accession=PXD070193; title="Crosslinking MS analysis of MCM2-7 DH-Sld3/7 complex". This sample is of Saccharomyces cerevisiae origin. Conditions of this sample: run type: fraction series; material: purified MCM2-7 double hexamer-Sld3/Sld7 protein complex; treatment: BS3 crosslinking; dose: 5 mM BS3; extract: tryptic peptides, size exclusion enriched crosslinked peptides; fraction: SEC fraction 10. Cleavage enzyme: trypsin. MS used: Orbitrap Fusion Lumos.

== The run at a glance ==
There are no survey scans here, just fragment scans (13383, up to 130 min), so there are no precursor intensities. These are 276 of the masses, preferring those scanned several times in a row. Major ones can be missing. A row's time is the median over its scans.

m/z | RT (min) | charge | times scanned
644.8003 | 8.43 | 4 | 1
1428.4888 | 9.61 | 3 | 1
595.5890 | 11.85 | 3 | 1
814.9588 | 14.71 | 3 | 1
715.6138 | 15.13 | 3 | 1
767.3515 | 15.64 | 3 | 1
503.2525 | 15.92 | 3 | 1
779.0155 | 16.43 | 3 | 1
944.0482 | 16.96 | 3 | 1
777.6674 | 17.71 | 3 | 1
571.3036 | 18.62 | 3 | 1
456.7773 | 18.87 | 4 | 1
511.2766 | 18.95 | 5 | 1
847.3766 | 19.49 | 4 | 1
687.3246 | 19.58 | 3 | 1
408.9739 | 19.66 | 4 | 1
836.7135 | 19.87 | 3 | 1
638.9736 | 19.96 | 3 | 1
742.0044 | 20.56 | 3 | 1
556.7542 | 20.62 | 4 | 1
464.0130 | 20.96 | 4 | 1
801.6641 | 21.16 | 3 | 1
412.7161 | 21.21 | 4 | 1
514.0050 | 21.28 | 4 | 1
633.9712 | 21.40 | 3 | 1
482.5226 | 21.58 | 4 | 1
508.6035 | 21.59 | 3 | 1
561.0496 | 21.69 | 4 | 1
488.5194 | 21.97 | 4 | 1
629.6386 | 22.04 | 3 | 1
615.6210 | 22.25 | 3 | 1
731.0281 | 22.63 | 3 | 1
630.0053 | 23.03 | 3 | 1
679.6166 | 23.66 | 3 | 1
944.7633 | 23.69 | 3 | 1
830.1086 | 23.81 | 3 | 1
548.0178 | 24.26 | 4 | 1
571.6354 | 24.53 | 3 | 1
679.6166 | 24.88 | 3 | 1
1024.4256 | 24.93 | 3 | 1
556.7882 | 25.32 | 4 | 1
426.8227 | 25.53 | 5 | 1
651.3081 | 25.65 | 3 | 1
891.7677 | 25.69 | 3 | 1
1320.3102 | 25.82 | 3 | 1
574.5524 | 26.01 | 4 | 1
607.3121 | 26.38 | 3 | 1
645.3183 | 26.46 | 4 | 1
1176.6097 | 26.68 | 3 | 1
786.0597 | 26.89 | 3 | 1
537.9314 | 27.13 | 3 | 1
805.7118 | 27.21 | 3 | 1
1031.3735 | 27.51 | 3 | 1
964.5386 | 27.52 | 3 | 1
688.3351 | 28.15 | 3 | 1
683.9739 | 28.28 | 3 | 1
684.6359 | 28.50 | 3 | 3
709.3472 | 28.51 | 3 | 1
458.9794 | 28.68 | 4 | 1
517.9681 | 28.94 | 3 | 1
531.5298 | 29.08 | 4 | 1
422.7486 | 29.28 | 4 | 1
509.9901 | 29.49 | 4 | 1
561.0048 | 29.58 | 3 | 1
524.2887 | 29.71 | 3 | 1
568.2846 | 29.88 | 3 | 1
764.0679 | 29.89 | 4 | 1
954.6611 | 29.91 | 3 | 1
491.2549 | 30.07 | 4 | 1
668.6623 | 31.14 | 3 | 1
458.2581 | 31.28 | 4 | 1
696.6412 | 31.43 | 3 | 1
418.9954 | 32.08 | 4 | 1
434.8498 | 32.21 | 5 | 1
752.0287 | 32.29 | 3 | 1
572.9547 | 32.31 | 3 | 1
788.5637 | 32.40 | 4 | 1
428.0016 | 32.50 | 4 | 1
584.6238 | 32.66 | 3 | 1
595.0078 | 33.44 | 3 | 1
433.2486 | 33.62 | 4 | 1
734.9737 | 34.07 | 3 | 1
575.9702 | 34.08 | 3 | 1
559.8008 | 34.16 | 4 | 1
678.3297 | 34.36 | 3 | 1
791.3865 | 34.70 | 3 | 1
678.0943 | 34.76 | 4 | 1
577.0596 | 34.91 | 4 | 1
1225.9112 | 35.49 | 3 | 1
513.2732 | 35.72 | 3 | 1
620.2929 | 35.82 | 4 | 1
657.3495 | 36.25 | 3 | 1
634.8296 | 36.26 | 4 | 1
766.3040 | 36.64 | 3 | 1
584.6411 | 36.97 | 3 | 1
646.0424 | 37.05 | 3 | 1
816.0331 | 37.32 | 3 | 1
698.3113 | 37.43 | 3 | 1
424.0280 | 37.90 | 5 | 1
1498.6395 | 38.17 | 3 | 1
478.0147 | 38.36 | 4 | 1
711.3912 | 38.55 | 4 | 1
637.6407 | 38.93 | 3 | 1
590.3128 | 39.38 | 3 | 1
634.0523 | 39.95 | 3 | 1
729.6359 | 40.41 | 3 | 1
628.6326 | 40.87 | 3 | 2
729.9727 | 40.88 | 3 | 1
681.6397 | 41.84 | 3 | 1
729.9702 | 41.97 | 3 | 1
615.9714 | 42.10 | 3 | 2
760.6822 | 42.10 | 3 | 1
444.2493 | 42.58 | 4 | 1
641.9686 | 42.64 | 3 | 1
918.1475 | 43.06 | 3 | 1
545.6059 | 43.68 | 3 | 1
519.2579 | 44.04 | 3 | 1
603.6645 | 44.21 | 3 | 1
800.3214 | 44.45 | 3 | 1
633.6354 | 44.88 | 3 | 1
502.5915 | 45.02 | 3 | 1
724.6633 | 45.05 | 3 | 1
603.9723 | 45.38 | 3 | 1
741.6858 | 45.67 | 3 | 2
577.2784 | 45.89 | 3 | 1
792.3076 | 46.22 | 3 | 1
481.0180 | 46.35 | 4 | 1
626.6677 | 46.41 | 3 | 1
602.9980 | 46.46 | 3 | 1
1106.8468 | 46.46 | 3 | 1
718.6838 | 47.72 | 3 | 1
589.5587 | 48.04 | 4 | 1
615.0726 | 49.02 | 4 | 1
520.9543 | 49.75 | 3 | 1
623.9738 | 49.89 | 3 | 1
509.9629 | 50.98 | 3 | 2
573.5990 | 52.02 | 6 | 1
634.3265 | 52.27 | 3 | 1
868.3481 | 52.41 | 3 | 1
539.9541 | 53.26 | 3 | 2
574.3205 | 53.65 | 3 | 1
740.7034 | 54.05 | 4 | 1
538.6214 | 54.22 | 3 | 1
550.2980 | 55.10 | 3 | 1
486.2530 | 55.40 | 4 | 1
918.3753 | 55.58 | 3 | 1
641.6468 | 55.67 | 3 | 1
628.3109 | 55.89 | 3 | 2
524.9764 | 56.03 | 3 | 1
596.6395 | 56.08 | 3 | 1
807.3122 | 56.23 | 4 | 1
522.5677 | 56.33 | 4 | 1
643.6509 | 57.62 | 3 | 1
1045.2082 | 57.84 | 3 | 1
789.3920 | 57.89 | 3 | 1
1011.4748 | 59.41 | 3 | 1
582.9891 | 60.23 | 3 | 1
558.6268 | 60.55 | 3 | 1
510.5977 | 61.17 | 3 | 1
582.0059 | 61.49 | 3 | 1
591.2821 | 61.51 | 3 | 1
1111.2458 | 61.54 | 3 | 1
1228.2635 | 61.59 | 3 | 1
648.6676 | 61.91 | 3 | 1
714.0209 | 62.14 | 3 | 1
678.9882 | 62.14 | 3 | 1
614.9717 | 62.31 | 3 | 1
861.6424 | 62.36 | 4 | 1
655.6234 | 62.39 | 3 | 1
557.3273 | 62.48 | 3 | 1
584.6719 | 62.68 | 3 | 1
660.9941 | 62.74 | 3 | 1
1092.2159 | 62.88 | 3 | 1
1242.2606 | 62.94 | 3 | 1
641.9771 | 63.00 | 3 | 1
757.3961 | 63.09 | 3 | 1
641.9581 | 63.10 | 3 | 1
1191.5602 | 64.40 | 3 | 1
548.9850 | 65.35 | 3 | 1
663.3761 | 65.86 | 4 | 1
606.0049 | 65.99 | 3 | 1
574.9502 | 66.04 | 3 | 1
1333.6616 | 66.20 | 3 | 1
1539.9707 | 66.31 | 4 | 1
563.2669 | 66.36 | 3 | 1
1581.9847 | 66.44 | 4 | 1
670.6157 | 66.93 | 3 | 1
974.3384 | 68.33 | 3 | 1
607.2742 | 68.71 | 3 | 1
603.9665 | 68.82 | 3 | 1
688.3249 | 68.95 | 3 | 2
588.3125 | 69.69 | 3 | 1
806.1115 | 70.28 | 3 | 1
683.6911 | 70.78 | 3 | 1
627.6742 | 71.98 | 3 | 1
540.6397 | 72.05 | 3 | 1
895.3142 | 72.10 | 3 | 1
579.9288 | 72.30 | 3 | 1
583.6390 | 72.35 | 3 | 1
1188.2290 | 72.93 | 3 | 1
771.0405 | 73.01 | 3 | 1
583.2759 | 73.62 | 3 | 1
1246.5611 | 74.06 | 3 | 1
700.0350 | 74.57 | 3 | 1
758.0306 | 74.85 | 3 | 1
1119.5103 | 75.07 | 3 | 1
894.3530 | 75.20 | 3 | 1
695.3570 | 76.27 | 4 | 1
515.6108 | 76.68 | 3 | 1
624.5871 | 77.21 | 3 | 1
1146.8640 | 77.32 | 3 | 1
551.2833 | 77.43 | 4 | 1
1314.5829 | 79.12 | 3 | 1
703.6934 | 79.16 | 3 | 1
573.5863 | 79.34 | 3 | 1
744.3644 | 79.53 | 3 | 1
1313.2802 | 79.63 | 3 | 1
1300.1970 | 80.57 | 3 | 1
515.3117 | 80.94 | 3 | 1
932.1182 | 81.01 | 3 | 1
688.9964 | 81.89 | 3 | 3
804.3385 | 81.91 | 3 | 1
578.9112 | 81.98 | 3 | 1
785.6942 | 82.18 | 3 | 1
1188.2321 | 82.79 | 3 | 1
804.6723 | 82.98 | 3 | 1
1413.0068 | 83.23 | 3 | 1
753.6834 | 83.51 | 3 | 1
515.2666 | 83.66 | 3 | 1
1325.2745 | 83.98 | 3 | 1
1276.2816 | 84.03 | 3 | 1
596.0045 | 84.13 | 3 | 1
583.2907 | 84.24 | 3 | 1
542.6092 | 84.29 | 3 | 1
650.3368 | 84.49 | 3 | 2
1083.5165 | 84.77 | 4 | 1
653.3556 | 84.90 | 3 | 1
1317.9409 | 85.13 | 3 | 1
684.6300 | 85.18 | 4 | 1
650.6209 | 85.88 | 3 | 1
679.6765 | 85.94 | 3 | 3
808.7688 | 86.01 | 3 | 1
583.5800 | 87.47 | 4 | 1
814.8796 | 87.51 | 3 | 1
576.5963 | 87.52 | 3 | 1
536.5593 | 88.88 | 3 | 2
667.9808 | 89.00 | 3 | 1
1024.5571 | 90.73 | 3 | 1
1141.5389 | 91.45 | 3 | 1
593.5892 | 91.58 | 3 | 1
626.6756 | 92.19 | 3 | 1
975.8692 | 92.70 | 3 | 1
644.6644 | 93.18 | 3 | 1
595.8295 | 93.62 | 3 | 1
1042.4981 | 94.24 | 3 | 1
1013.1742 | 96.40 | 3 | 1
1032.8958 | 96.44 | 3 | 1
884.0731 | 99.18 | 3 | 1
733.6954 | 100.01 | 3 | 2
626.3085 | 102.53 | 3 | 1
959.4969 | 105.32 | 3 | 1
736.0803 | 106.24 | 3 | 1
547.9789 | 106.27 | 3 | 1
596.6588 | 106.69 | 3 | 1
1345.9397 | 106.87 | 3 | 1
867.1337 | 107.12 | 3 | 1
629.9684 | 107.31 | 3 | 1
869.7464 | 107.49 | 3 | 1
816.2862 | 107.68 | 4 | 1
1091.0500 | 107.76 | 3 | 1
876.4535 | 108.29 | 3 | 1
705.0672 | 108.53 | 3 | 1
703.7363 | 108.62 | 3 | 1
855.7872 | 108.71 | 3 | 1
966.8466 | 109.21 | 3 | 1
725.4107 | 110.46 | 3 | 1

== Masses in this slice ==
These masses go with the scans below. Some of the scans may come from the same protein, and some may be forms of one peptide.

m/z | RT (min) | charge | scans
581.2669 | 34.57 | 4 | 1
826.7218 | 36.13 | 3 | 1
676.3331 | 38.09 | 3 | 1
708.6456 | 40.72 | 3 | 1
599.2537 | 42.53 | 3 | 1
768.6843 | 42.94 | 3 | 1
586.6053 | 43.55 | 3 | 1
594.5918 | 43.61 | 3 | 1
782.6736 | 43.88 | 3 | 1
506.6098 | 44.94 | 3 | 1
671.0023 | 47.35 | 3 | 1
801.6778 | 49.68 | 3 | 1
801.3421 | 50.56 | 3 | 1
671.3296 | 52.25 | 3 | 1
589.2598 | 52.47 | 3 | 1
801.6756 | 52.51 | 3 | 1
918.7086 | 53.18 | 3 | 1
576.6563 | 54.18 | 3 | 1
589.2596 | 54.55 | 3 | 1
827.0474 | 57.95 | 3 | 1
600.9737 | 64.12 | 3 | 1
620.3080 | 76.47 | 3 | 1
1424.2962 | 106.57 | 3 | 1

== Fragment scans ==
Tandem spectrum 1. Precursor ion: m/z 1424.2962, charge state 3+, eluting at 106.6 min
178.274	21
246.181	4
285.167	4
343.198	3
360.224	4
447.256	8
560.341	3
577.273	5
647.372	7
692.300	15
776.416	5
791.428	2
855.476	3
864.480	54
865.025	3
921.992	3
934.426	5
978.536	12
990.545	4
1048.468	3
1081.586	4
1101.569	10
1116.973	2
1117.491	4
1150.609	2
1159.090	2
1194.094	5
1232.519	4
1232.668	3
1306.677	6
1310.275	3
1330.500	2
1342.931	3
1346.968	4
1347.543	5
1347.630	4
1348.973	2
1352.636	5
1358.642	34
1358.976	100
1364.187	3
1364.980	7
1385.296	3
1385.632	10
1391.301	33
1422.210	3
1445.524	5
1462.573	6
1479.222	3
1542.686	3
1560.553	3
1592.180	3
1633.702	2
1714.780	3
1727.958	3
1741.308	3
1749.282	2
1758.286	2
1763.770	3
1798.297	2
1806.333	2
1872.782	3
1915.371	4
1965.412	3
Peak assignments: y2 246.181 | y3 360.224 | y4 447.256 | y5 560.341 | y6 647.372 | y7 776.416 | y9 990.545 | y11 1232.668 | y15 1727.958 | y15++ 864.480 | y16++ 921.992 | y17++ 978.536 | y19++ 1101.569 | y20++ 1159.090 | b2 285.167 | b4 577.273 | b5 692.300 | b7 934.426 | b8 1048.468 | b10 1330.500 | b11 1445.524 | b12 1560.553 | y3-NH3 343.198 | y15-H2O++ 855.476 | y23-H3PO4++ 1306.677 | y24-H3PO4++ 1364.187 | y26-H3PO4++ 1479.222 | b9-H3PO4 1117.491 | b10-H3PO4 1232.519 | b11-H3PO4 1347.543 | b12-H3PO4 1462.573 | prec-H3PO4+++ 1391.301
Interpretation: RQYEDLENS[Phospho]DDDLLS[Phospho]DMDIDPLREELTLESLSNVK via the M+1 peak
Est. probability: 99%
Could also be: none
From: DNA replication licensing factor MCM2 (MCM2, P29469)

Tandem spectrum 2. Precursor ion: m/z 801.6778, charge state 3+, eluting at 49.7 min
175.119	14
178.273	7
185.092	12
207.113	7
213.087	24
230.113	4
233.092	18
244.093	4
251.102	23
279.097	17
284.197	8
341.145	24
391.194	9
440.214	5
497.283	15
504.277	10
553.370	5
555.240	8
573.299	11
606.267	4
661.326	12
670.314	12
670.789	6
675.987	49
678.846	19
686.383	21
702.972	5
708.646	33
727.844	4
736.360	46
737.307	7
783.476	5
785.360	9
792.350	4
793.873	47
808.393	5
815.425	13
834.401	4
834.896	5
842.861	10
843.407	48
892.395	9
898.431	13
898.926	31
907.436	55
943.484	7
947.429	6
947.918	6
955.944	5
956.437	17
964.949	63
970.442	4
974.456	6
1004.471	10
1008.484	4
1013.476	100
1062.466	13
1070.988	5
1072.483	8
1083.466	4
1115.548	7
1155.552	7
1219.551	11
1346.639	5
Peak assignments: y1 175.119 | y3 391.194 | y4 504.277 | y13++ 842.861 | y14++ 892.395 | y17++ 1062.466 | y17+++ 708.646 | b2 279.097 | y5-H3PO4 573.299 | y6-H3PO4 686.383 | y7-H3PO4 815.425 | y8-H3PO4 943.484 | y11-H3PO4++ 678.846 | y12-H3PO4++ 736.360 | y13-H3PO4++ 793.873 | y14-H3PO4++ 843.407 | y15-H3PO4++ 907.436 | y15-H2O++ 947.429 | y15-NH3++ 947.918 | y16-H3PO4++ 964.949 | y17-H3PO4++ 1013.476 | y18-H3PO4++ 1070.988 | a2 251.102 | internal-DP-CO 185.092 | internal-DP 213.087 | internal-DQ 244.093 | internal-PDQ 341.145 | internal-PDQV 440.214 | internal-PDQVD 555.240
Interpretation: YDPDQVDDREQQELS[Phospho]LSER via the M+1 peak
Est. probability: 99%
Could also be: none
From: DNA replication licensing factor MCM2 (MCM2, P29469)

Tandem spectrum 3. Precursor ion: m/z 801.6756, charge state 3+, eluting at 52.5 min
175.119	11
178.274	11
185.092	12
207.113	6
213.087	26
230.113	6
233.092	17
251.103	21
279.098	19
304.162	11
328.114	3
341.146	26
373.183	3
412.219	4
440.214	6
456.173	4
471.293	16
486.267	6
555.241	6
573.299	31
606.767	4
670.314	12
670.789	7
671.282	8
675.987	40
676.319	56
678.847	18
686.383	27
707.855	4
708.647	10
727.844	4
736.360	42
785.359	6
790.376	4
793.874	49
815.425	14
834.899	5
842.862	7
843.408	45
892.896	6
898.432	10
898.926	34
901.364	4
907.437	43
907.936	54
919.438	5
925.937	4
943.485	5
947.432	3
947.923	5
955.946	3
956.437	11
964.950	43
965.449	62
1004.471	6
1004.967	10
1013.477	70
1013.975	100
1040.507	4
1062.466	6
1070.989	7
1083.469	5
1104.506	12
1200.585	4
Peak assignments: y1 175.119 | y2 304.162 | y5 671.282 | y13++ 842.862 | y17++ 1062.466 | y17+++ 708.647 | b2 279.098 | y3-H3PO4 373.183 | y4-H3PO4 486.267 | y5-H3PO4 573.299 | y6-H3PO4 686.383 | y7-H3PO4 815.425 | y8-H3PO4 943.485 | y10-H3PO4 1200.585 | y11-H3PO4++ 678.847 | y12-H3PO4++ 736.360 | y13-H3PO4++ 793.874 | y14-H3PO4++ 843.408 | y15-H3PO4++ 907.437 | y16-H3PO4++ 964.950 | y17-H3PO4++ 1013.477 | y18-H3PO4++ 1070.989 | a2 251.103 | internal-DP-CO 185.092 | internal-DP 213.087 | internal-DPD 328.114 | internal-PDQ 341.146 | internal-PDQV 440.214 | internal-DPDQ 456.173 | internal-PDQVD 555.241 | y15-H3PO4++ M+1 907.936 | y16-H3PO4++ M+1 965.449 | y17-H3PO4++ M+1 1013.975
Interpretation: YDPDQVDDREQQELSLS[Phospho]ER via the M+1 peak
Est. probability: 85%
Could also be: YDPDQVDDREQQELS[Phospho]LSER via the M+1 peak (confidence 10%)
The doubt is over which residue is modified.
From: DNA replication licensing factor MCM2 (MCM2, P29469)

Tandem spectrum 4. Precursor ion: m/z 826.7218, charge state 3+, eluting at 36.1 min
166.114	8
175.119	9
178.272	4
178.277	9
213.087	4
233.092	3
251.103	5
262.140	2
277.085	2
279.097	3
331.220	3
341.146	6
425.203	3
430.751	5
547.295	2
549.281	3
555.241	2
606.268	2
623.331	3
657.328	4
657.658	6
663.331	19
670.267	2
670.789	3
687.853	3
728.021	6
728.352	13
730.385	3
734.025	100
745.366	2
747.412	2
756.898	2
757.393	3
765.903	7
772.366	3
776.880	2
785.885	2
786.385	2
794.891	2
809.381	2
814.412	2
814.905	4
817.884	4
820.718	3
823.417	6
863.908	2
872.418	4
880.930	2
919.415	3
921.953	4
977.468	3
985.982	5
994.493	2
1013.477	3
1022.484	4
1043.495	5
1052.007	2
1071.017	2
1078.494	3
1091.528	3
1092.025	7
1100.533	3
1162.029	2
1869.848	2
Peak assignments: y1 175.119 | y2 331.220 | y2++ 166.114 | y4 547.295 | y6 747.412 | y7++ 430.751 | y10++ 623.331 | y11++ 687.853 | y12++ 765.903 | y13++ 823.417 | y14++ 880.930 | y16++ 994.493 | y17++ 1052.007 | y18++ 1100.533 | y18+++ 734.025 | y19+++ 772.366 | b2 279.097 | y6-NH3 730.385 | y12-H2O++ 756.898 | y12-NH3++ 757.393 | y13-H2O++ 814.412 | y13-NH3++ 814.905 | y14-NH3++ 872.418 | y15-NH3++ 921.953 | y16-NH3++ 985.982 | y17-NH3++ 1043.495 | y18-H2O++ 1091.528 | y18-NH3++ 1092.025 | a2 251.103 | prec-H2O+++ 820.718 | internal-PDQ 341.146 | internal-PDQVD 555.241 | internal-PDQVDD 670.267
Interpretation: YDPDQVDDREQQELSLSERR
Est. probability: 99%
Could also be: none
From: DNA replication licensing factor MCM2 (MCM2, P29469)

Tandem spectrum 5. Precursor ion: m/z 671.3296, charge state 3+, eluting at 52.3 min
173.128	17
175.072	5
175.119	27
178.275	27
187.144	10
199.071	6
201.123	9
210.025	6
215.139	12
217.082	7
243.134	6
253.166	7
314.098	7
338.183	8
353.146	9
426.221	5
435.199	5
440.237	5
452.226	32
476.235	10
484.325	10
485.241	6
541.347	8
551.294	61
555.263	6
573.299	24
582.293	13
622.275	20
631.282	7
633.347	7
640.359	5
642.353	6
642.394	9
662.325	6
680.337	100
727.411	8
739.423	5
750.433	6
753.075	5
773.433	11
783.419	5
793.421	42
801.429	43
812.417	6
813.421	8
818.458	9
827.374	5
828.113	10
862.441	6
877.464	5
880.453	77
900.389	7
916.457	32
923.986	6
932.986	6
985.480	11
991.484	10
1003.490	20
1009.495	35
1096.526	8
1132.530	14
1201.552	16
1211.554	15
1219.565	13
Peak assignments: y1 175.119 | y2 338.183 | y3 452.226 | y4 551.294 | y5 680.337 | y6 793.421 | y7 880.453 | y8 1009.495 | y9 1096.526 | y10 1211.554 | b4 484.325 | b5 541.347 | b7 801.429 | b8 916.457 | b9 1003.490 | b10 1132.530 | b11 1219.565 | y3-NH3 435.199 | y5-H2O 662.325 | y7-H2O 862.441 | y8-H2O 991.484 | b2-NH3 253.166 | b7-H2O 783.419 | b9-H2O 985.480 | b11-H2O 1201.552 | a7 773.433 | internal-SL-CO 173.128 | internal-TL-CO 187.144 | internal-SE-H2O 199.071 | internal-SL 201.123 | internal-TL 215.139 | internal-SE 217.082 | internal-LE 243.134
Interpretation: IRTLGEMN[Deamidated]SESLEVNYR
Est. probability: 99%
Could also be: none
From: DNA replication licensing factor MCM2 (MCM2, P29469)

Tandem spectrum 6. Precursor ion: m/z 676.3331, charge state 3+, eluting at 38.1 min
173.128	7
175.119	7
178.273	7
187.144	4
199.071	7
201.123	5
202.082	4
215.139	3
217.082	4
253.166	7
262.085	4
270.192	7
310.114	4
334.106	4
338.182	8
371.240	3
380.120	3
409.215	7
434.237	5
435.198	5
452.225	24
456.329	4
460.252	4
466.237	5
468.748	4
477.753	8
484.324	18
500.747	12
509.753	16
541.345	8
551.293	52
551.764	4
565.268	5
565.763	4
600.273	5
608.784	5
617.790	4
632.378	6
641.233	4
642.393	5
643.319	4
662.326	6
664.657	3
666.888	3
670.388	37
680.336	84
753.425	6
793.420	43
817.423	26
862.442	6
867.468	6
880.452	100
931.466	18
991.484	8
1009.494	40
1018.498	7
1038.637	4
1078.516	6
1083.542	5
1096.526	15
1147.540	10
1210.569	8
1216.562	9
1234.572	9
Compared with scan 5, the neutral mass is about 15.01 Da heavier. The peaks in common include that scan's y2, y3, y4, y5, y6, y7, y8 and y9. Moved by the same mass: that scan's b8 to 931.466, b9 to 1018.498, b10 to 1147.540, b11 to 1234.572.
Peak assignments: y1 175.119 | y2 338.182 | y3 452.225 | y4 551.293 | y5 680.336 | y6 793.420 | y7 880.452 | y8 1009.494 | y9 1096.526 | y10 1210.569 | b2 270.192 | b3 371.240 | b4 484.324 | b5 541.345 | b6 670.388 | b7 817.423 | b7++ 409.215 | b8 931.466 | b8++ 466.237 | b9 1018.498 | b9++ 509.753 | b10 1147.540 | b11 1234.572 | b11++ 617.790 | y3-NH3 435.198 | y5-H2O 662.326 | y7-H2O 862.442 | y8-H2O 991.484 | y9-H2O 1078.516 | b2-NH3 253.166 | b7-CH4SO 753.425 | b8-CH4SO 867.468 | b9-H2O++ 500.747 | b10-CH4SO 1083.542 | b10-H2O++ 565.268 | b10-NH3++ 565.763 | b11-H2O 1216.562 | b11-H2O++ 608.784 | a4 456.329 | a6 642.393 | internal-SL-CO 173.128 | internal-TL-CO 187.144 | internal-SE-H2O 199.071 | internal-SL 201.123 | internal-NS 202.082 | internal-TL 215.139 | internal-SE 217.082 | internal-M[Oxidation]N 262.085 | internal-GEM[Oxidation] 334.106
Interpretation: IRTLGEM[Oxidation]NSESLEVNYR
Est. probability: 99%
Could also be: none
From: DNA replication licensing factor MCM2 (MCM2, P29469)

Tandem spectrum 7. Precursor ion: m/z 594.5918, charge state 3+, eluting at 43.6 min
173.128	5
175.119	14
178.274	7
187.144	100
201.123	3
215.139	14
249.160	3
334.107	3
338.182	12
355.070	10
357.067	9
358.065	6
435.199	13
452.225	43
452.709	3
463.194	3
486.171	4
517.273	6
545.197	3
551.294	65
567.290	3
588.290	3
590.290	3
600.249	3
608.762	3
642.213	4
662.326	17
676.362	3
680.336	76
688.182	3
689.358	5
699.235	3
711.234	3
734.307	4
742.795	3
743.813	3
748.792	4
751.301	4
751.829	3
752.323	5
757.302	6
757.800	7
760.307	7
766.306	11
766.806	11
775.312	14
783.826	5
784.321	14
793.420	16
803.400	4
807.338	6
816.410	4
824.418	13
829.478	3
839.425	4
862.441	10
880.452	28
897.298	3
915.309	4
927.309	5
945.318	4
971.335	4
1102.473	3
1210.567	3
Peak assignments: no ion series assigned
Interpretation: unidentified

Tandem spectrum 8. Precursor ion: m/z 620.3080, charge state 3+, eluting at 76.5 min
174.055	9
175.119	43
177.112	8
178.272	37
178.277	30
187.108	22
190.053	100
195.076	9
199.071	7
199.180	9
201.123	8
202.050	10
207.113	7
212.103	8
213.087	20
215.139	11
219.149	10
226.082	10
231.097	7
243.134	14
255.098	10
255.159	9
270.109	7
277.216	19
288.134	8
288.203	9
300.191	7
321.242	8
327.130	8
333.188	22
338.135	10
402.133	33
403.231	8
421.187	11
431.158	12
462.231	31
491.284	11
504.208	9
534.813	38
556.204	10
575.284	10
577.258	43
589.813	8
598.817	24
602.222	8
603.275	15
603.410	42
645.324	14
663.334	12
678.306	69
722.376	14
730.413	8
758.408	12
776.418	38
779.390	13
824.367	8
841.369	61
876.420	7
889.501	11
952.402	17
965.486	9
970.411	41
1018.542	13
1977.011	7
Peak assignments: y1 175.119 | y3 333.188 | y4 462.231 | y5 577.258 | y6 678.306 | y7 841.369 | y7++ 421.187 | y8 970.411 | b2 243.134 | b5 663.334 | b6 776.418 | b7 889.501 | b8 1018.542 | y8-H2O 952.402 | b5-H2O 645.324 | b6-H2O 758.408 | a2 215.139
Interpretation: ELK[Carboxymethyl]SFLLEYTDETGR
Est. probability: 70%
Could also be: none
From: DNA replication licensing factor MCM2 (MCM2, P29469), if the peptide is right

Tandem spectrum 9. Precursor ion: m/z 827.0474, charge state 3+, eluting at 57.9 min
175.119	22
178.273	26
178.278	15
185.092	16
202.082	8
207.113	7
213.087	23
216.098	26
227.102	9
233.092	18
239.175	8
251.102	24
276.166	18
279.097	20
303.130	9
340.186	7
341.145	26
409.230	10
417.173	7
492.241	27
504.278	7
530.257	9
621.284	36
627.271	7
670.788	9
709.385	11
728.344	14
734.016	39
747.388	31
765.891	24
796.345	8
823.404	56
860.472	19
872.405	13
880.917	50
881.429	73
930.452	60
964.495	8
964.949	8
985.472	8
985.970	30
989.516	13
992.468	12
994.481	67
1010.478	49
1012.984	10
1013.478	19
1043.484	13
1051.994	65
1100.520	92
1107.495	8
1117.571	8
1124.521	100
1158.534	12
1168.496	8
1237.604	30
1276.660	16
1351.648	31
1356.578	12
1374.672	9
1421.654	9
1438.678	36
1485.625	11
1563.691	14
Peak assignments: y1 175.119 | y8 989.516 | y9 1117.571 | y11 1374.672 | y12++ 765.891 | y13++ 823.404 | y14++ 880.917 | y15++ 930.452 | y16++ 994.481 | y17++ 1051.994 | y18++ 1100.520 | y18+++ 734.016 | b2 279.097 | y4-NH3 530.257 | y14-NH3++ 872.405 | y16-H2O++ 985.472 | y16-NH3++ 985.970 | y17-NH3++ 1043.484 | a2 251.102
Interpretation: YDPDQVDDREQQELSLSERR via the M+1 peak
Est. probability: 90%
Could also be: none
From: DNA replication licensing factor MCM2 (MCM2, P29469)

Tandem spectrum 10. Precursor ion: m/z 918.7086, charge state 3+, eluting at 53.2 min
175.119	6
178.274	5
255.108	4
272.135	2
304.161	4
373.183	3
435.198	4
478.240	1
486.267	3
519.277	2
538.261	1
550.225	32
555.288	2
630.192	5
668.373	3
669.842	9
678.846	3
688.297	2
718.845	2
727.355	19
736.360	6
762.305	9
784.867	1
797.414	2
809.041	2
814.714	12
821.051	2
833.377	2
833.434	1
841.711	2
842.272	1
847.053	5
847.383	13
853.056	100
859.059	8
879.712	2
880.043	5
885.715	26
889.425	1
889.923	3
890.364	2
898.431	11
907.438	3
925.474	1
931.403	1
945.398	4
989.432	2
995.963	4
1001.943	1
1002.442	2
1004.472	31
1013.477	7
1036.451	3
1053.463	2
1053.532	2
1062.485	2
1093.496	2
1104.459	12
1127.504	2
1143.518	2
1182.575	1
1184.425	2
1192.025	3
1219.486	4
Peak assignments: y1 175.119 | y2 304.161 | b2 272.135 | b3 435.198 | b4 550.225 | b6 762.305 | b7 890.364 | b8 989.432 | b9 1104.459 | b10 1219.486 | b11++ 688.297 | b15++ 945.398 | b16++ 1001.943 | y3-H3PO4 373.183 | y4-H3PO4 486.267 | y17-H3PO4++ 1053.463 | b2-NH3 255.108 | b17-H3PO4++ 1036.451 | prec-H3PO4+++ 885.715 | b16++ M+1 1002.442
Interpretation: DRYDPDQVDDREQQELS[Phospho]LS[Phospho]ER via the M+1 peak
Est. probability: 99%
Could also be: none
From: DNA replication licensing factor MCM2 (MCM2, P29469)

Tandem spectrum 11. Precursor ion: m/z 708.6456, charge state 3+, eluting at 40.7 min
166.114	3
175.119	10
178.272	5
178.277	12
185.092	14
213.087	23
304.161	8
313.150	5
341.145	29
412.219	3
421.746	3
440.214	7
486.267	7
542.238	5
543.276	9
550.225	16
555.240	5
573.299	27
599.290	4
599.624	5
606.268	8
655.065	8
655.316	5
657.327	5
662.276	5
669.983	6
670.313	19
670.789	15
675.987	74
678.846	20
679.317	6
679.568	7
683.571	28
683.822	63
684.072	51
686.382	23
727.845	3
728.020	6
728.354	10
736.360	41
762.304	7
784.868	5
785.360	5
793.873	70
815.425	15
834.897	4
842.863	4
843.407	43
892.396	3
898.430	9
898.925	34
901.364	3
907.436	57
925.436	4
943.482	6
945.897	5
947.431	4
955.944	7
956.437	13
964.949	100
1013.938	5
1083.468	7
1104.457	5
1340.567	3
Peak assignments: y1 175.119 | y2 304.161 | y13++ 842.863 | y14++ 892.396 | y16++ 1013.938 | b2 213.087 | b3 341.145 | b4 440.214 | b5 555.240 | b9 1083.468 | b9++ 542.238 | b10++ 606.268 | b11 1340.567 | b11++ 670.789 | y4-H3PO4 486.267 | y5-H3PO4 573.299 | y6-H3PO4 686.382 | y7-H3PO4 815.425 | y8-H3PO4 943.482 | y11-H3PO4++ 678.846 | y12-H3PO4++ 736.360 | y13-H3PO4++ 793.873 | y14-H3PO4++ 843.407 | y15-H3PO4++ 907.436 | y16-H3PO4++ 964.949 | b11-NH3++ 662.276 | a2 185.092 | a3 313.150 | a4 412.219 | prec-H3PO4+++ 675.987
Interpretation: PDQVDDREQQELSLS[Phospho]ER
Est. probability: 75%
Could also be: PDQVDDREQQELS[Phospho]LSER (confidence 20%)
The doubt is over which residue is modified.
From: DNA replication licensing factor MCM2 (MCM2, P29469)

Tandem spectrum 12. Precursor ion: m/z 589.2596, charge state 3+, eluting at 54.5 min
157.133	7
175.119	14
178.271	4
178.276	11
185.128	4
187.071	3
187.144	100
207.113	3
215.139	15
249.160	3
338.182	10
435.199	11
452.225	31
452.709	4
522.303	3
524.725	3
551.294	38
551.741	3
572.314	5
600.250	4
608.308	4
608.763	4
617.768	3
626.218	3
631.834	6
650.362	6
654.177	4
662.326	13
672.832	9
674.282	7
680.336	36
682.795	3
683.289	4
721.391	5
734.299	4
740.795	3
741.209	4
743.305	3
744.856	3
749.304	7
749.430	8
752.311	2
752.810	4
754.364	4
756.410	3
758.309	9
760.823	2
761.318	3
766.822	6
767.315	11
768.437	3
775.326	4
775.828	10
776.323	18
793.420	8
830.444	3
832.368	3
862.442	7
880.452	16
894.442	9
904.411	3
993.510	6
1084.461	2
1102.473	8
Against scan 5, the neutral mass is about 246.21 Da lighter. The peaks in common include scan 5's y1, y2, y3, y4, y5, y6 and y7.
Peak assignments: y1 175.119 | y2 338.182 | y3 452.225 | y4 551.294 | y5 680.336 | y6 793.420 | y7 880.452 | y10++ 617.768 | y11++ 683.289 | y13++ 776.323 | b2 215.139 | y3-NH3 435.199 | y5-H2O 662.326 | y7-H2O 862.442 | y9-H2O 1102.473 | y9-H2O++ 551.741 | y10-H2O++ 608.763 | y11-H2O++ 674.282 | y13-H2O++ 767.315 | a2 187.144 | internal-GE 187.071
Interpretation: TLGEMNSESLEVNYR with an aluminium ion in place of three protons (+23.958 Da); the site is not settled
Est. probability: 90%
Could also be: none
From: DNA replication licensing factor MCM2 (MCM2, P29469)

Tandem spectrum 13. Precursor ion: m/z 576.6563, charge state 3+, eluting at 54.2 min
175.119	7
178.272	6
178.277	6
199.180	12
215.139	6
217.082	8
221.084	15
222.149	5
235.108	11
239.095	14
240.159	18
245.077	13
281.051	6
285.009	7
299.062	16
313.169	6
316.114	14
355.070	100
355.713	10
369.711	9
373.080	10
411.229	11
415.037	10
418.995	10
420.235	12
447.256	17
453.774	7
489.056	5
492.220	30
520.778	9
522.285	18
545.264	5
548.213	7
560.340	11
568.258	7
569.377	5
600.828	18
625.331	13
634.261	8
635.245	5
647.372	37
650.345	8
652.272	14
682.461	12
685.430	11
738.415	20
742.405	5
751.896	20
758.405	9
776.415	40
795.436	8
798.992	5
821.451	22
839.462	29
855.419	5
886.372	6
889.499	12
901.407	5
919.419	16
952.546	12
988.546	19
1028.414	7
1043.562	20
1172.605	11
Peak assignments: y4 447.256 | y5 560.340 | y6 647.372 | y7 776.415 | y8 889.499 | b5 625.331 | b5++ 313.169 | b6 738.415 | b6++ 369.711 | b7 839.462 | b7++ 420.235 | b8 952.546 | y7-H2O 758.405 | b3-H2O++ 175.119 | b7-H2O 821.451 | b7-H2O++ 411.229
Interpretation: PLREELTLESLSNVK
Est. probability: 99%
Could also be: none
From: DNA replication licensing factor MCM2 (MCM2, P29469)

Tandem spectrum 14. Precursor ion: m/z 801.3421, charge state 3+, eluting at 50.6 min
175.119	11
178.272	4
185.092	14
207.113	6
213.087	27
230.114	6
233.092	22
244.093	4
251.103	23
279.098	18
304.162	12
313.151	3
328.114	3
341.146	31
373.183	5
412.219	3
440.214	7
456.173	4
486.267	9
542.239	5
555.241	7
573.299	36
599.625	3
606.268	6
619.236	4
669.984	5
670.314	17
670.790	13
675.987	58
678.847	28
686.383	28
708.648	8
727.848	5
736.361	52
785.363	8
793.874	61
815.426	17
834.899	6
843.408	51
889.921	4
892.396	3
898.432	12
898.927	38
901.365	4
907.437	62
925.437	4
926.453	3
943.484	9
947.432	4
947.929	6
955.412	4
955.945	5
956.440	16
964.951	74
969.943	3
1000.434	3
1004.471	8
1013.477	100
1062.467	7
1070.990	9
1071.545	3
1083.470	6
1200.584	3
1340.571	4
Relative to scan 4, this peptide measures about 76.14 Da lighter. The peaks in common include scan 4's b2 and y1. Shifted by that mass, divided by the ion's charge: that scan's y18++ to 1062.467 (y17++ here), y18+++ to 708.648 (y17+++ here).
Peak assignments: y1 175.119 | y2 304.162 | y14++ 892.396 | y17++ 1062.467 | y17+++ 708.648 | b2 279.098 | b5 619.236 | y3-H3PO4 373.183 | y4-H3PO4 486.267 | y5-H3PO4 573.299 | y6-H3PO4 686.383 | y7-H3PO4 815.426 | y8-H3PO4 943.484 | y9-H3PO4 1071.545 | y10-H3PO4 1200.584 | y11-H3PO4++ 678.847 | y12-H3PO4++ 736.361 | y13-H3PO4++ 793.874 | y14-H3PO4++ 843.408 | y15-H3PO4++ 907.437 | y16-H3PO4++ 964.951 | y17-H3PO4++ 1013.477 | y18-H3PO4++ 1070.990 | a2 251.103 | internal-DP-CO 185.092 | internal-DP 213.087 | internal-DQ 244.093 | internal-DPD 328.114 | internal-PDQ 341.146 | internal-PDQV 440.214 | internal-DPDQ 456.173 | internal-PDQVD 555.241
Interpretation: YDPDQVDDREQQELSLS[Phospho]ER
Est. probability: 95%
Could also be: none
From: DNA replication licensing factor MCM2 (MCM2, P29469)

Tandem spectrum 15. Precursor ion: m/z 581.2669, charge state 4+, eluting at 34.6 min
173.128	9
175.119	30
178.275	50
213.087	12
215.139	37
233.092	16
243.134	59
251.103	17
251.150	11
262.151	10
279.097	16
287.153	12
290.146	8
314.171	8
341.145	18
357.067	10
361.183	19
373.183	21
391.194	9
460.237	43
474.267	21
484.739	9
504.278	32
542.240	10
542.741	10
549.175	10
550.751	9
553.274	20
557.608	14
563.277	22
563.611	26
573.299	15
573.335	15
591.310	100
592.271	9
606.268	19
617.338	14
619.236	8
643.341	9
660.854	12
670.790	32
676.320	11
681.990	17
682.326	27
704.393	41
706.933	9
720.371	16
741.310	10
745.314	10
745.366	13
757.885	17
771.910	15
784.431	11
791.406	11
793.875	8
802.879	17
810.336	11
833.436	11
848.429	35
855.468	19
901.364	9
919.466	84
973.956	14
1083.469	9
Compared with scan 14, this peptide measures about 79.97 Da lighter. The peaks in common include that scan's b2, b5 and y1. Moved by the same mass, divided by the ion's charge: that scan's y17+++ to 681.990.
Peak assignments: y1 175.119 | y3 391.194 | y4 504.278 | y5 591.310 | y6 704.393 | y7 833.436 | y12++ 745.366 | y13++ 802.879 | y16++ 973.956 | y17+++ 681.990 | b2 279.097 | b5 619.236 | b12++ 745.314 | y3-H2O 373.183 | y5-H2O 573.299 | y5-H2O++ 287.153 | y13-H2O++ 793.875 | a2 251.103 | internal-PDQ 341.145 | y17+++ M+1 682.326
Interpretation: YDPDQVDDREQQELSLSER
Est. probability: 98%
Could also be: none
From: DNA replication licensing factor MCM2 (MCM2, P29469)

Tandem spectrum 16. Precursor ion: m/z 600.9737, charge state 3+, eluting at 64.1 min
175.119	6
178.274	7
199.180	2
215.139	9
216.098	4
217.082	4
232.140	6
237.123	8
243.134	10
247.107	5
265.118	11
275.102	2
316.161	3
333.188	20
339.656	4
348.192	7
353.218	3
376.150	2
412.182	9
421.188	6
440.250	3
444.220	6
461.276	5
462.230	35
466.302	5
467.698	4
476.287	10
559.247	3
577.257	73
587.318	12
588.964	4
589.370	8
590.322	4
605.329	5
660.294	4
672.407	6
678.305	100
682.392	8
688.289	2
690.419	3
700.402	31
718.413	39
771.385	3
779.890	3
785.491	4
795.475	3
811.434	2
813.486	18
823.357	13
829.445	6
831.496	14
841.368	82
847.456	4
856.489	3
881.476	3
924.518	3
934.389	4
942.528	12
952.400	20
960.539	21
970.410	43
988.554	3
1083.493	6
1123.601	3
Peak assignments: y1 175.119 | y2 232.140 | y3 333.188 | y4 462.230 | y5 577.257 | y6 678.305 | y6++ 339.656 | y7 841.368 | y7++ 421.188 | y8 970.410 | y9 1083.493 | y13++ 779.890 | b2 243.134 | b5 605.329 | b6 718.413 | b7 831.496 | b8 960.539 | b9 1123.601 | y3-NH3 316.161 | y4-H2O 444.220 | y5-H2O 559.247 | y6-H2O 660.294 | y7-H2O 823.357 | y7-H2O++ 412.182 | y8-H2O 952.400 | b3-H2O 353.218 | b4-H2O 440.250 | b5-H2O 587.318 | b6-H2O 700.402 | b7-H2O 813.486 | b8-H2O 942.528 | a2 215.139 | a6 690.419 | internal-TD 217.082 | internal-YT-CO 237.123 | internal-YT-H2O 247.107 | internal-YT 265.118 | internal-SFL 348.192 | internal-SFLL 461.276 | internal-LKSF 476.287
Interpretation: ELKSFLLEYTDETGR
Est. probability: 99%
Could also be: none
From: DNA replication licensing factor MCM2 (MCM2, P29469)

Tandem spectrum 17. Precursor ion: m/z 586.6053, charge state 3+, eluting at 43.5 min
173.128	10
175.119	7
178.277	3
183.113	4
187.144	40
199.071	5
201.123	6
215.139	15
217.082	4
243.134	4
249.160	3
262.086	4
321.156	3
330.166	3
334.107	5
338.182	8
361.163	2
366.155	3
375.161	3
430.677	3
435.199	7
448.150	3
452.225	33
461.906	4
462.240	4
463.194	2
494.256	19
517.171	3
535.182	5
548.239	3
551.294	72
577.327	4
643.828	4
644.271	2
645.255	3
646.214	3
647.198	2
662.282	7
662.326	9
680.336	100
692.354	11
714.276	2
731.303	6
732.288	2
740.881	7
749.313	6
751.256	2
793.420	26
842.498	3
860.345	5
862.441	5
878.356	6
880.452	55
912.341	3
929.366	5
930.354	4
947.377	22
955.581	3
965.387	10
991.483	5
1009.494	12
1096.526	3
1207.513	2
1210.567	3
Compared with scan 6, the neutral mass is about 269.18 Da lighter. The peaks in common include scan 6's y3, y4, y5, y6, y7, y8, y9 and y10. Moved by the same mass: that scan's b4 to 215.139 (b2 here), b7 to 548.239 (b5 here), b8 to 662.282 (b6 here), b9 to 749.313 (b7 here), b10 to 878.356 (b8 here).
Peak assignments: y1 175.119 | y2 338.182 | y3 452.225 | y4 551.294 | y5 680.336 | y6 793.420 | y7 880.452 | y8 1009.494 | y9 1096.526 | y10 1210.567 | b2 215.139 | b5 548.239 | b6 662.282 | b7 749.313 | b8 878.356 | b9 965.387 | b11 1207.513 | y2-NH3 321.156 | y3-NH3 435.199 | y5-H2O 662.326 | y7-H2O 862.441 | y8-H2O 991.483 | b6-H2O 644.271 | b6-NH3 645.255 | b7-H2O 731.303 | b7-NH3 732.288 | b8-H2O 860.345 | b9-H2O 947.377 | a2 187.144 | internal-SL-CO 173.128 | internal-SL-H2O 183.113 | internal-SE-H2O 199.071 | internal-SL 201.123 | internal-SE 217.082 | internal-LE 243.134 | internal-M[Oxidation]N 262.086 | internal-ESL 330.166 | internal-GEM[Oxidation] 334.107 | internal-GEM[Oxidation]N 448.150
Interpretation: TLGEM[Oxidation]NSESLEVNYR
Est. probability: 99%
Could also be: none
From: DNA replication licensing factor MCM2 (MCM2, P29469)

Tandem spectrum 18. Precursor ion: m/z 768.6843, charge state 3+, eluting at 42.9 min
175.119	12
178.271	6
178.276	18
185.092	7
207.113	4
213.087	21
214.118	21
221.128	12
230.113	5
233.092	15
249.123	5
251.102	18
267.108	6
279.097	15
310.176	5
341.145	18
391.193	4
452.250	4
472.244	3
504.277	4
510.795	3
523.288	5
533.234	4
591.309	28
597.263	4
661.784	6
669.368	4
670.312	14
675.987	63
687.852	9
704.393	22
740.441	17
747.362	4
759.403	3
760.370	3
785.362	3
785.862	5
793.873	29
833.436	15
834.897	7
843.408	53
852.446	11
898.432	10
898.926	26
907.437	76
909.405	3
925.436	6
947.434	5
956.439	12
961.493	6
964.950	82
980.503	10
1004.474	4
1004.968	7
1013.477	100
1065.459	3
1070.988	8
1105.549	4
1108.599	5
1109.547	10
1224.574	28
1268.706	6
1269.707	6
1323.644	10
Peak assignments: y1 175.119 | y3 391.193 | y4 504.277 | y5 591.309 | y6 704.393 | y7 833.436 | y8 961.493 | y11++ 687.852 | y13++ 793.873 | y14++ 843.408 | y15++ 907.437 | y16++ 964.950 | y17++ 1013.477 | y17+++ 675.987 | y18++ 1070.988 | b2 279.097 | b18++ 1065.459 | y8-H2O++ 472.244 | y13-NH3++ 785.362 | y14-NH3++ 834.897 | y15-H2O++ 898.432 | y15-NH3++ 898.926 | y16-NH3++ 956.439 | y17-H2O++ 1004.474 | y17-NH3++ 1004.968 | a2 251.102 | internal-DP-CO 185.092 | internal-DP 213.087 | internal-PDQ 341.145 | y13-NH3++ M+1 785.862
Interpretation: YDPDQVD[Dehydrated]DREQQELSLSER
Est. probability: 45%
Could also be: YDPDQVDD[Dehydrated]REQQELSLSER (confidence 45%)
The doubt is over which residue is modified.
From: DNA replication licensing factor MCM2 (MCM2, P29469)

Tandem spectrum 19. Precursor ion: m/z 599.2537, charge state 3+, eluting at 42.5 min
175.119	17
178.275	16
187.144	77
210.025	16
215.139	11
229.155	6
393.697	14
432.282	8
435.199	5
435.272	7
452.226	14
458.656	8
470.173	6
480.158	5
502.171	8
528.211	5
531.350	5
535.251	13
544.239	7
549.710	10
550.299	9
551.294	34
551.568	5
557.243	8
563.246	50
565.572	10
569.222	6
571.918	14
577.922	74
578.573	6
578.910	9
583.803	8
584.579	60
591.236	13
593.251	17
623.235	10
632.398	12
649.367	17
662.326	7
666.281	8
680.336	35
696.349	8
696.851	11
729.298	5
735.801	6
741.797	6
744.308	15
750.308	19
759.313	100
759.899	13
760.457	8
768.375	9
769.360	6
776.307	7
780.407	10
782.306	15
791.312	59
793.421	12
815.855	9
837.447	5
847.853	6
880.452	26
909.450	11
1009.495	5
Against scan 17, this peptide measures about 37.95 Da heavier. Recurring here: that scan's b2, y1, y3, y4, y5, y6 and y7.
Peak assignments: y1 175.119 | y3 452.226 | y4 551.294 | y5 680.336 | y6 793.421 | y7 880.452 | y13++ 791.312 | y14++ 847.853 | y14+++ 565.572 | b2 215.139 | y3-NH3 435.199 | y5-H2O 662.326 | y13-CH4SO++ 759.313 | y13-H2O++ 782.306 | y14-CH4SO++ 815.855 | a2 187.144 | prec-CH4SO+++ 577.922 | prec-H2O+++ 593.251
Interpretation: TLGEM[Oxidation]NSESLEVNYR, carrying a calcium ion in place of two protons (+37.947 Da) at an undetermined site
Est. probability: 90%
Could also be: none
From: DNA replication licensing factor MCM2 (MCM2, P29469)

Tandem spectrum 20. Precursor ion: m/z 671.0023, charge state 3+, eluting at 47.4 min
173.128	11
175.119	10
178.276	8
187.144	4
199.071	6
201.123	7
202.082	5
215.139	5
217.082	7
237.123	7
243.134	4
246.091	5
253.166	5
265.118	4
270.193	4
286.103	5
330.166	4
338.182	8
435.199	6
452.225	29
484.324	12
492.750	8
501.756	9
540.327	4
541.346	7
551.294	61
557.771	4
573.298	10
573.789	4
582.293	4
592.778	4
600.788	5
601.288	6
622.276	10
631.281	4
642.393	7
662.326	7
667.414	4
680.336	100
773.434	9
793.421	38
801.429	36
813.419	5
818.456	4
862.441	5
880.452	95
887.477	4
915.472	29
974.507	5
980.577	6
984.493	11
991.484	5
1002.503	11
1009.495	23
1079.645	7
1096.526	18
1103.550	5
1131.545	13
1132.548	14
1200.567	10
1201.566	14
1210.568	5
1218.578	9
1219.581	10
Against scan 5, the neutral mass is about 0.98 Da lighter. Shared peaks include scan 5's y2, y3, y4, y5, y6, y7, y8 and y9. Shifted by that mass: that scan's b8 to 915.472, b9 to 1002.503, b10 to 1131.545, b11 to 1218.578, y10 to 1210.568.
Peak assignments: y1 175.119 | y2 338.182 | y3 452.225 | y4 551.294 | y5 680.336 | y6 793.421 | y7 880.452 | y8 1009.495 | y9 1096.526 | y10 1210.568 | b2 270.193 | b4 484.324 | b5 541.346 | b7 801.429 | b8 915.472 | b9 1002.503 | b9++ 501.756 | b10 1131.545 | b11 1218.578 | y3-NH3 435.199 | y5-H2O 662.326 | y7-H2O 862.441 | y8-H2O 991.484 | b2-NH3 253.166 | b9-H2O 984.493 | b9-H2O++ 492.750 | b11-H2O 1200.567 | b11-H2O++ 600.788 | a7 773.434 | a8 887.477 | a9 974.507 | a10 1103.550 | internal-SL-CO 173.128 | internal-TL-CO 187.144 | internal-SE-H2O 199.071 | internal-SL 201.123 | internal-NS 202.082 | internal-TL 215.139 | internal-SE 217.082 | internal-LE 243.134 | internal-MN 246.091 | internal-ESL 330.166 | b11-H2O++ M+1 601.288 | b10 M+1 1132.548 | b11-H2O M+1 1201.566 | b11 M+1 1219.581
Interpretation: IRTLGEMNSESLEVNYR
Est. probability: 99%
Could also be: none
From: DNA replication licensing factor MCM2 (MCM2, P29469)

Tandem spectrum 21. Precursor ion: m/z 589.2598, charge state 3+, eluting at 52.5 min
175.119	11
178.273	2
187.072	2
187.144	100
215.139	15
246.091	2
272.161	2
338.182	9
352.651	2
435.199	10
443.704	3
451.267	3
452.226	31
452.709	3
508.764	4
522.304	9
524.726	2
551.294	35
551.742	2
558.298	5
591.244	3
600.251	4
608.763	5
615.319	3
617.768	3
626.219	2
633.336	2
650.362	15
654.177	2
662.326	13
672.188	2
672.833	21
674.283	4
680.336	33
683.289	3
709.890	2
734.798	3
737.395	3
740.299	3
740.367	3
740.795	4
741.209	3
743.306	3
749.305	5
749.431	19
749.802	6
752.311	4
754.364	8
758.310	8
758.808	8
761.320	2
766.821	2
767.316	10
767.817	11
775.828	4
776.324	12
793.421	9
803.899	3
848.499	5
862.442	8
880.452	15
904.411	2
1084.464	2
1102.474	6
Same precursor as scan 12, but 2 min earlier. A modification may sit on another residue here, which would move the fragments between the two sites. Shared peaks include scan 12's b2, y1, y2, y3, y4, y10++, y11++ and y13++.
Peak assignments: y1 175.119 | y2 338.182 | y3 452.226 | y4 551.294 | y5++ 352.651 | y7 904.411 | y7++ 452.709 | y10++ 617.768 | y11++ 683.289 | y13++ 776.324 | b2 215.139 | b3 272.161 | y3-NH3 435.199 | y7-H2O++ 443.704 | y9-H2O 1102.474 | y9-H2O++ 551.742 | y10-H2O++ 608.763 | y11-H2O++ 674.283 | y13-H2O++ 767.316 | a2 187.144 | internal-GE 187.072 | internal-MN 246.091 | y13-H2O++ M+1 767.817
Interpretation: TLGEMNSESLEVNYR, carrying an aluminium ion in place of three protons (+23.958 Da) at an undetermined site
Est. probability: 90%
Could also be: none
From: DNA replication licensing factor MCM2 (MCM2, P29469)

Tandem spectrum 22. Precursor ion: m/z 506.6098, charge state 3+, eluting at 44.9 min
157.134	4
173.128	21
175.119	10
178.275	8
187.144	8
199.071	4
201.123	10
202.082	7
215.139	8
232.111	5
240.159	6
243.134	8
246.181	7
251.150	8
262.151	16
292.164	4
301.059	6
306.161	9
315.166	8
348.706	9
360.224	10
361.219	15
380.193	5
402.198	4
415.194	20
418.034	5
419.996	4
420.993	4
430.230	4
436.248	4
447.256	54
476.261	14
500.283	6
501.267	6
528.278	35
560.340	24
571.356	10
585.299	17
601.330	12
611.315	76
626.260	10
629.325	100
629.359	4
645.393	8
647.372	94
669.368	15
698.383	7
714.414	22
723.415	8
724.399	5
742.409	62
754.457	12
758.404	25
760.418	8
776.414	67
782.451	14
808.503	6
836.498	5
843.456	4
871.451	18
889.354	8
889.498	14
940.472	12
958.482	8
Relative to scan 13, this peptide measures about 210.14 Da lighter. The peaks in common include scan 13's y4, y5, y6, y7 and y8. Shifted by that mass, divided by the ion's charge: that scan's b5 to 415.194 (b3 here), b6 to 528.278 (b4 here), b7 to 629.325 (b5 here), b7++ to 315.166 (b5++ here), b8 to 742.409 (b6 here).
Peak assignments: y2 246.181 | y3 360.224 | y4 447.256 | y5 560.340 | y6 647.372 | y7 776.414 | y8 889.498 | b3 415.194 | b4 528.278 | b5 629.325 | b5++ 315.166 | b6 742.409 | b7 871.451 | b8 958.482 | y4-NH3 430.230 | y6-H2O 629.359 | y7-H2O 758.404 | y8-H2O++ 436.248 | b5-H2O 611.315 | b5-H2O++ 306.161 | b6-H2O 724.399 | b8-H2O 940.472 | a4 500.283 | a5 601.330 | a6 714.414 | a7 843.456 | internal-SL-CO 173.128 | internal-LT-CO 187.144 | internal-SL 201.123 | internal-SN 202.082 | internal-LT 215.139 | internal-EL 243.134 | internal-SLSN 402.198
Interpretation: REELTLESLSNVK
Est. probability: 99%
Could also be: none
From: DNA replication licensing factor MCM2 (MCM2, P29469)

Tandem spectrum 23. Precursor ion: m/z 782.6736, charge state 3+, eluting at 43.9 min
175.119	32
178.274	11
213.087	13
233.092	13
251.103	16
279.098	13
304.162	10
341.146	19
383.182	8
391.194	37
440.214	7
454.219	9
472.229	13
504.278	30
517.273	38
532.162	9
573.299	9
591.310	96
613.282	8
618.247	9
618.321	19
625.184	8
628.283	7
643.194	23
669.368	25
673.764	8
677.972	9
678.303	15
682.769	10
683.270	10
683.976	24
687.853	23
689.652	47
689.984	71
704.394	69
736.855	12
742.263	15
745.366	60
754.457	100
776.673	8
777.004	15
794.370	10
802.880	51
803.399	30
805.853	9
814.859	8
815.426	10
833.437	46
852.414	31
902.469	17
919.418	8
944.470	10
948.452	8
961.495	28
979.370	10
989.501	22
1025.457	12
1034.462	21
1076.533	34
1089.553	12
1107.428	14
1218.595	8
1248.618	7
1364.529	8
Against scan 15, the neutral mass is about 23.96 Da heavier. Shared peaks include scan 15's y1, y3, y4, y5, y6, y7, y12++ and y13++. Shifted by that mass: scan 15's b5 to 643.194.
Peak assignments: y1 175.119 | y2 304.162 | y3 391.194 | y4 504.278 | y5 591.310 | y6 704.394 | y7 833.437 | y8 961.495 | y9 1089.553 | y10 1218.595 | y11++ 687.853 | y12++ 745.366 | y13++ 802.880 | y14++ 852.414 | y17++ 1034.462 | b2 279.098 | b5 643.194 | b6 742.263 | y5-H2O 573.299 | y7-H2O 815.426 | y8-NH3 944.470 | y12-NH3++ 736.855 | y13-NH3++ 794.370 | y17-H2O++ 1025.457 | b5-H2O 625.184 | a2 251.103 | prec-H2O+++ 776.673 | prec-NH3+++ 777.004 | internal-DP 213.087
Interpretation: YDPDQVDDREQQELSLSER + an aluminium ion in place of three protons (+23.958 Da) (site open)
Est. probability: 90%
Could also be: none
From: DNA replication licensing factor MCM2 (MCM2, P29469)

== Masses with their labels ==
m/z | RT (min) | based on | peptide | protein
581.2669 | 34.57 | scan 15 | YDPDQVDDREQQELSLSER | MCM2
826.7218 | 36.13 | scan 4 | YDPDQVDDREQQELSLSERR | MCM2
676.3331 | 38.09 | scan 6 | IRTLGEM[Oxidation]NSESLEVNYR | MCM2
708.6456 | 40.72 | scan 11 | PDQVDDREQQELSLS[Phospho]ER (site uncertain) | MCM2
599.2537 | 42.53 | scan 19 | TLGEM[Oxidation]NSESLEVNYR with a calcium ion in place of two protons (+37.947 Da); the site is not settled | MCM2
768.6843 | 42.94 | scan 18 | YDPDQVD[Dehydrated]DREQQELSLSER (site uncertain) | MCM2
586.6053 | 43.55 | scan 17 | TLGEM[Oxidation]NSESLEVNYR | MCM2
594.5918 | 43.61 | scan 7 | unassigned | -
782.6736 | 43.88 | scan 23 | YDPDQVDDREQQELSLSER and an aluminium ion in place of three protons (+23.958 Da), position not fixed by the fragments | MCM2
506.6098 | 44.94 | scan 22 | REELTLESLSNVK | MCM2
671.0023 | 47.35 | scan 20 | IRTLGEMNSESLEVNYR | MCM2
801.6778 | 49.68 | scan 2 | YDPDQVDDREQQELS[Phospho]LSER via the M+1 peak | MCM2
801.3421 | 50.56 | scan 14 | YDPDQVDDREQQELSLS[Phospho]ER | MCM2
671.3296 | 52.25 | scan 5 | IRTLGEMN[Deamidated]SESLEVNYR | MCM2
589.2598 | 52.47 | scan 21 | TLGEMNSESLEVNYR, carrying an aluminium ion in place of three protons (+23.958 Da) at an undetermined site | MCM2
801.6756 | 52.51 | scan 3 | YDPDQVDDREQQELSLS[Phospho]ER via the M+1 peak (site uncertain) | MCM2
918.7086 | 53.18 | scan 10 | DRYDPDQVDDREQQELS[Phospho]LS[Phospho]ER via the M+1 peak | MCM2
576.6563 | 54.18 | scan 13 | PLREELTLESLSNVK | MCM2
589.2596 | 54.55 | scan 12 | TLGEMNSESLEVNYR, carrying an aluminium ion in place of three protons (+23.958 Da) at an undetermined site | MCM2
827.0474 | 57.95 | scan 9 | YDPDQVDDREQQELSLSERR via the M+1 peak | MCM2
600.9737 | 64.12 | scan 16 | ELKSFLLEYTDETGR | MCM2
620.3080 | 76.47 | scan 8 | ELK[Carboxymethyl]SFLLEYTDETGR (uncertain) | MCM2, if the peptide is right
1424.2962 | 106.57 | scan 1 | RQYEDLENS[Phospho]DDDLLS[Phospho]DMDIDPLREELTLESLSNVK via the M+1 peak | MCM2

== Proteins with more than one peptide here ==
- Scans 1, 2, 3, 4, 5, 6, 9, 10, 11, 12, 13, 14, 15, 16, 17, 18, 19, 20, 21, 22 and 23: 10 peptides of DNA replication licensing factor MCM2 (MCM2, P29469). These scans cover residues 89-110, 156-190, 210-224 and 231-247 of its 868 residues. Scan 8 may belong here too.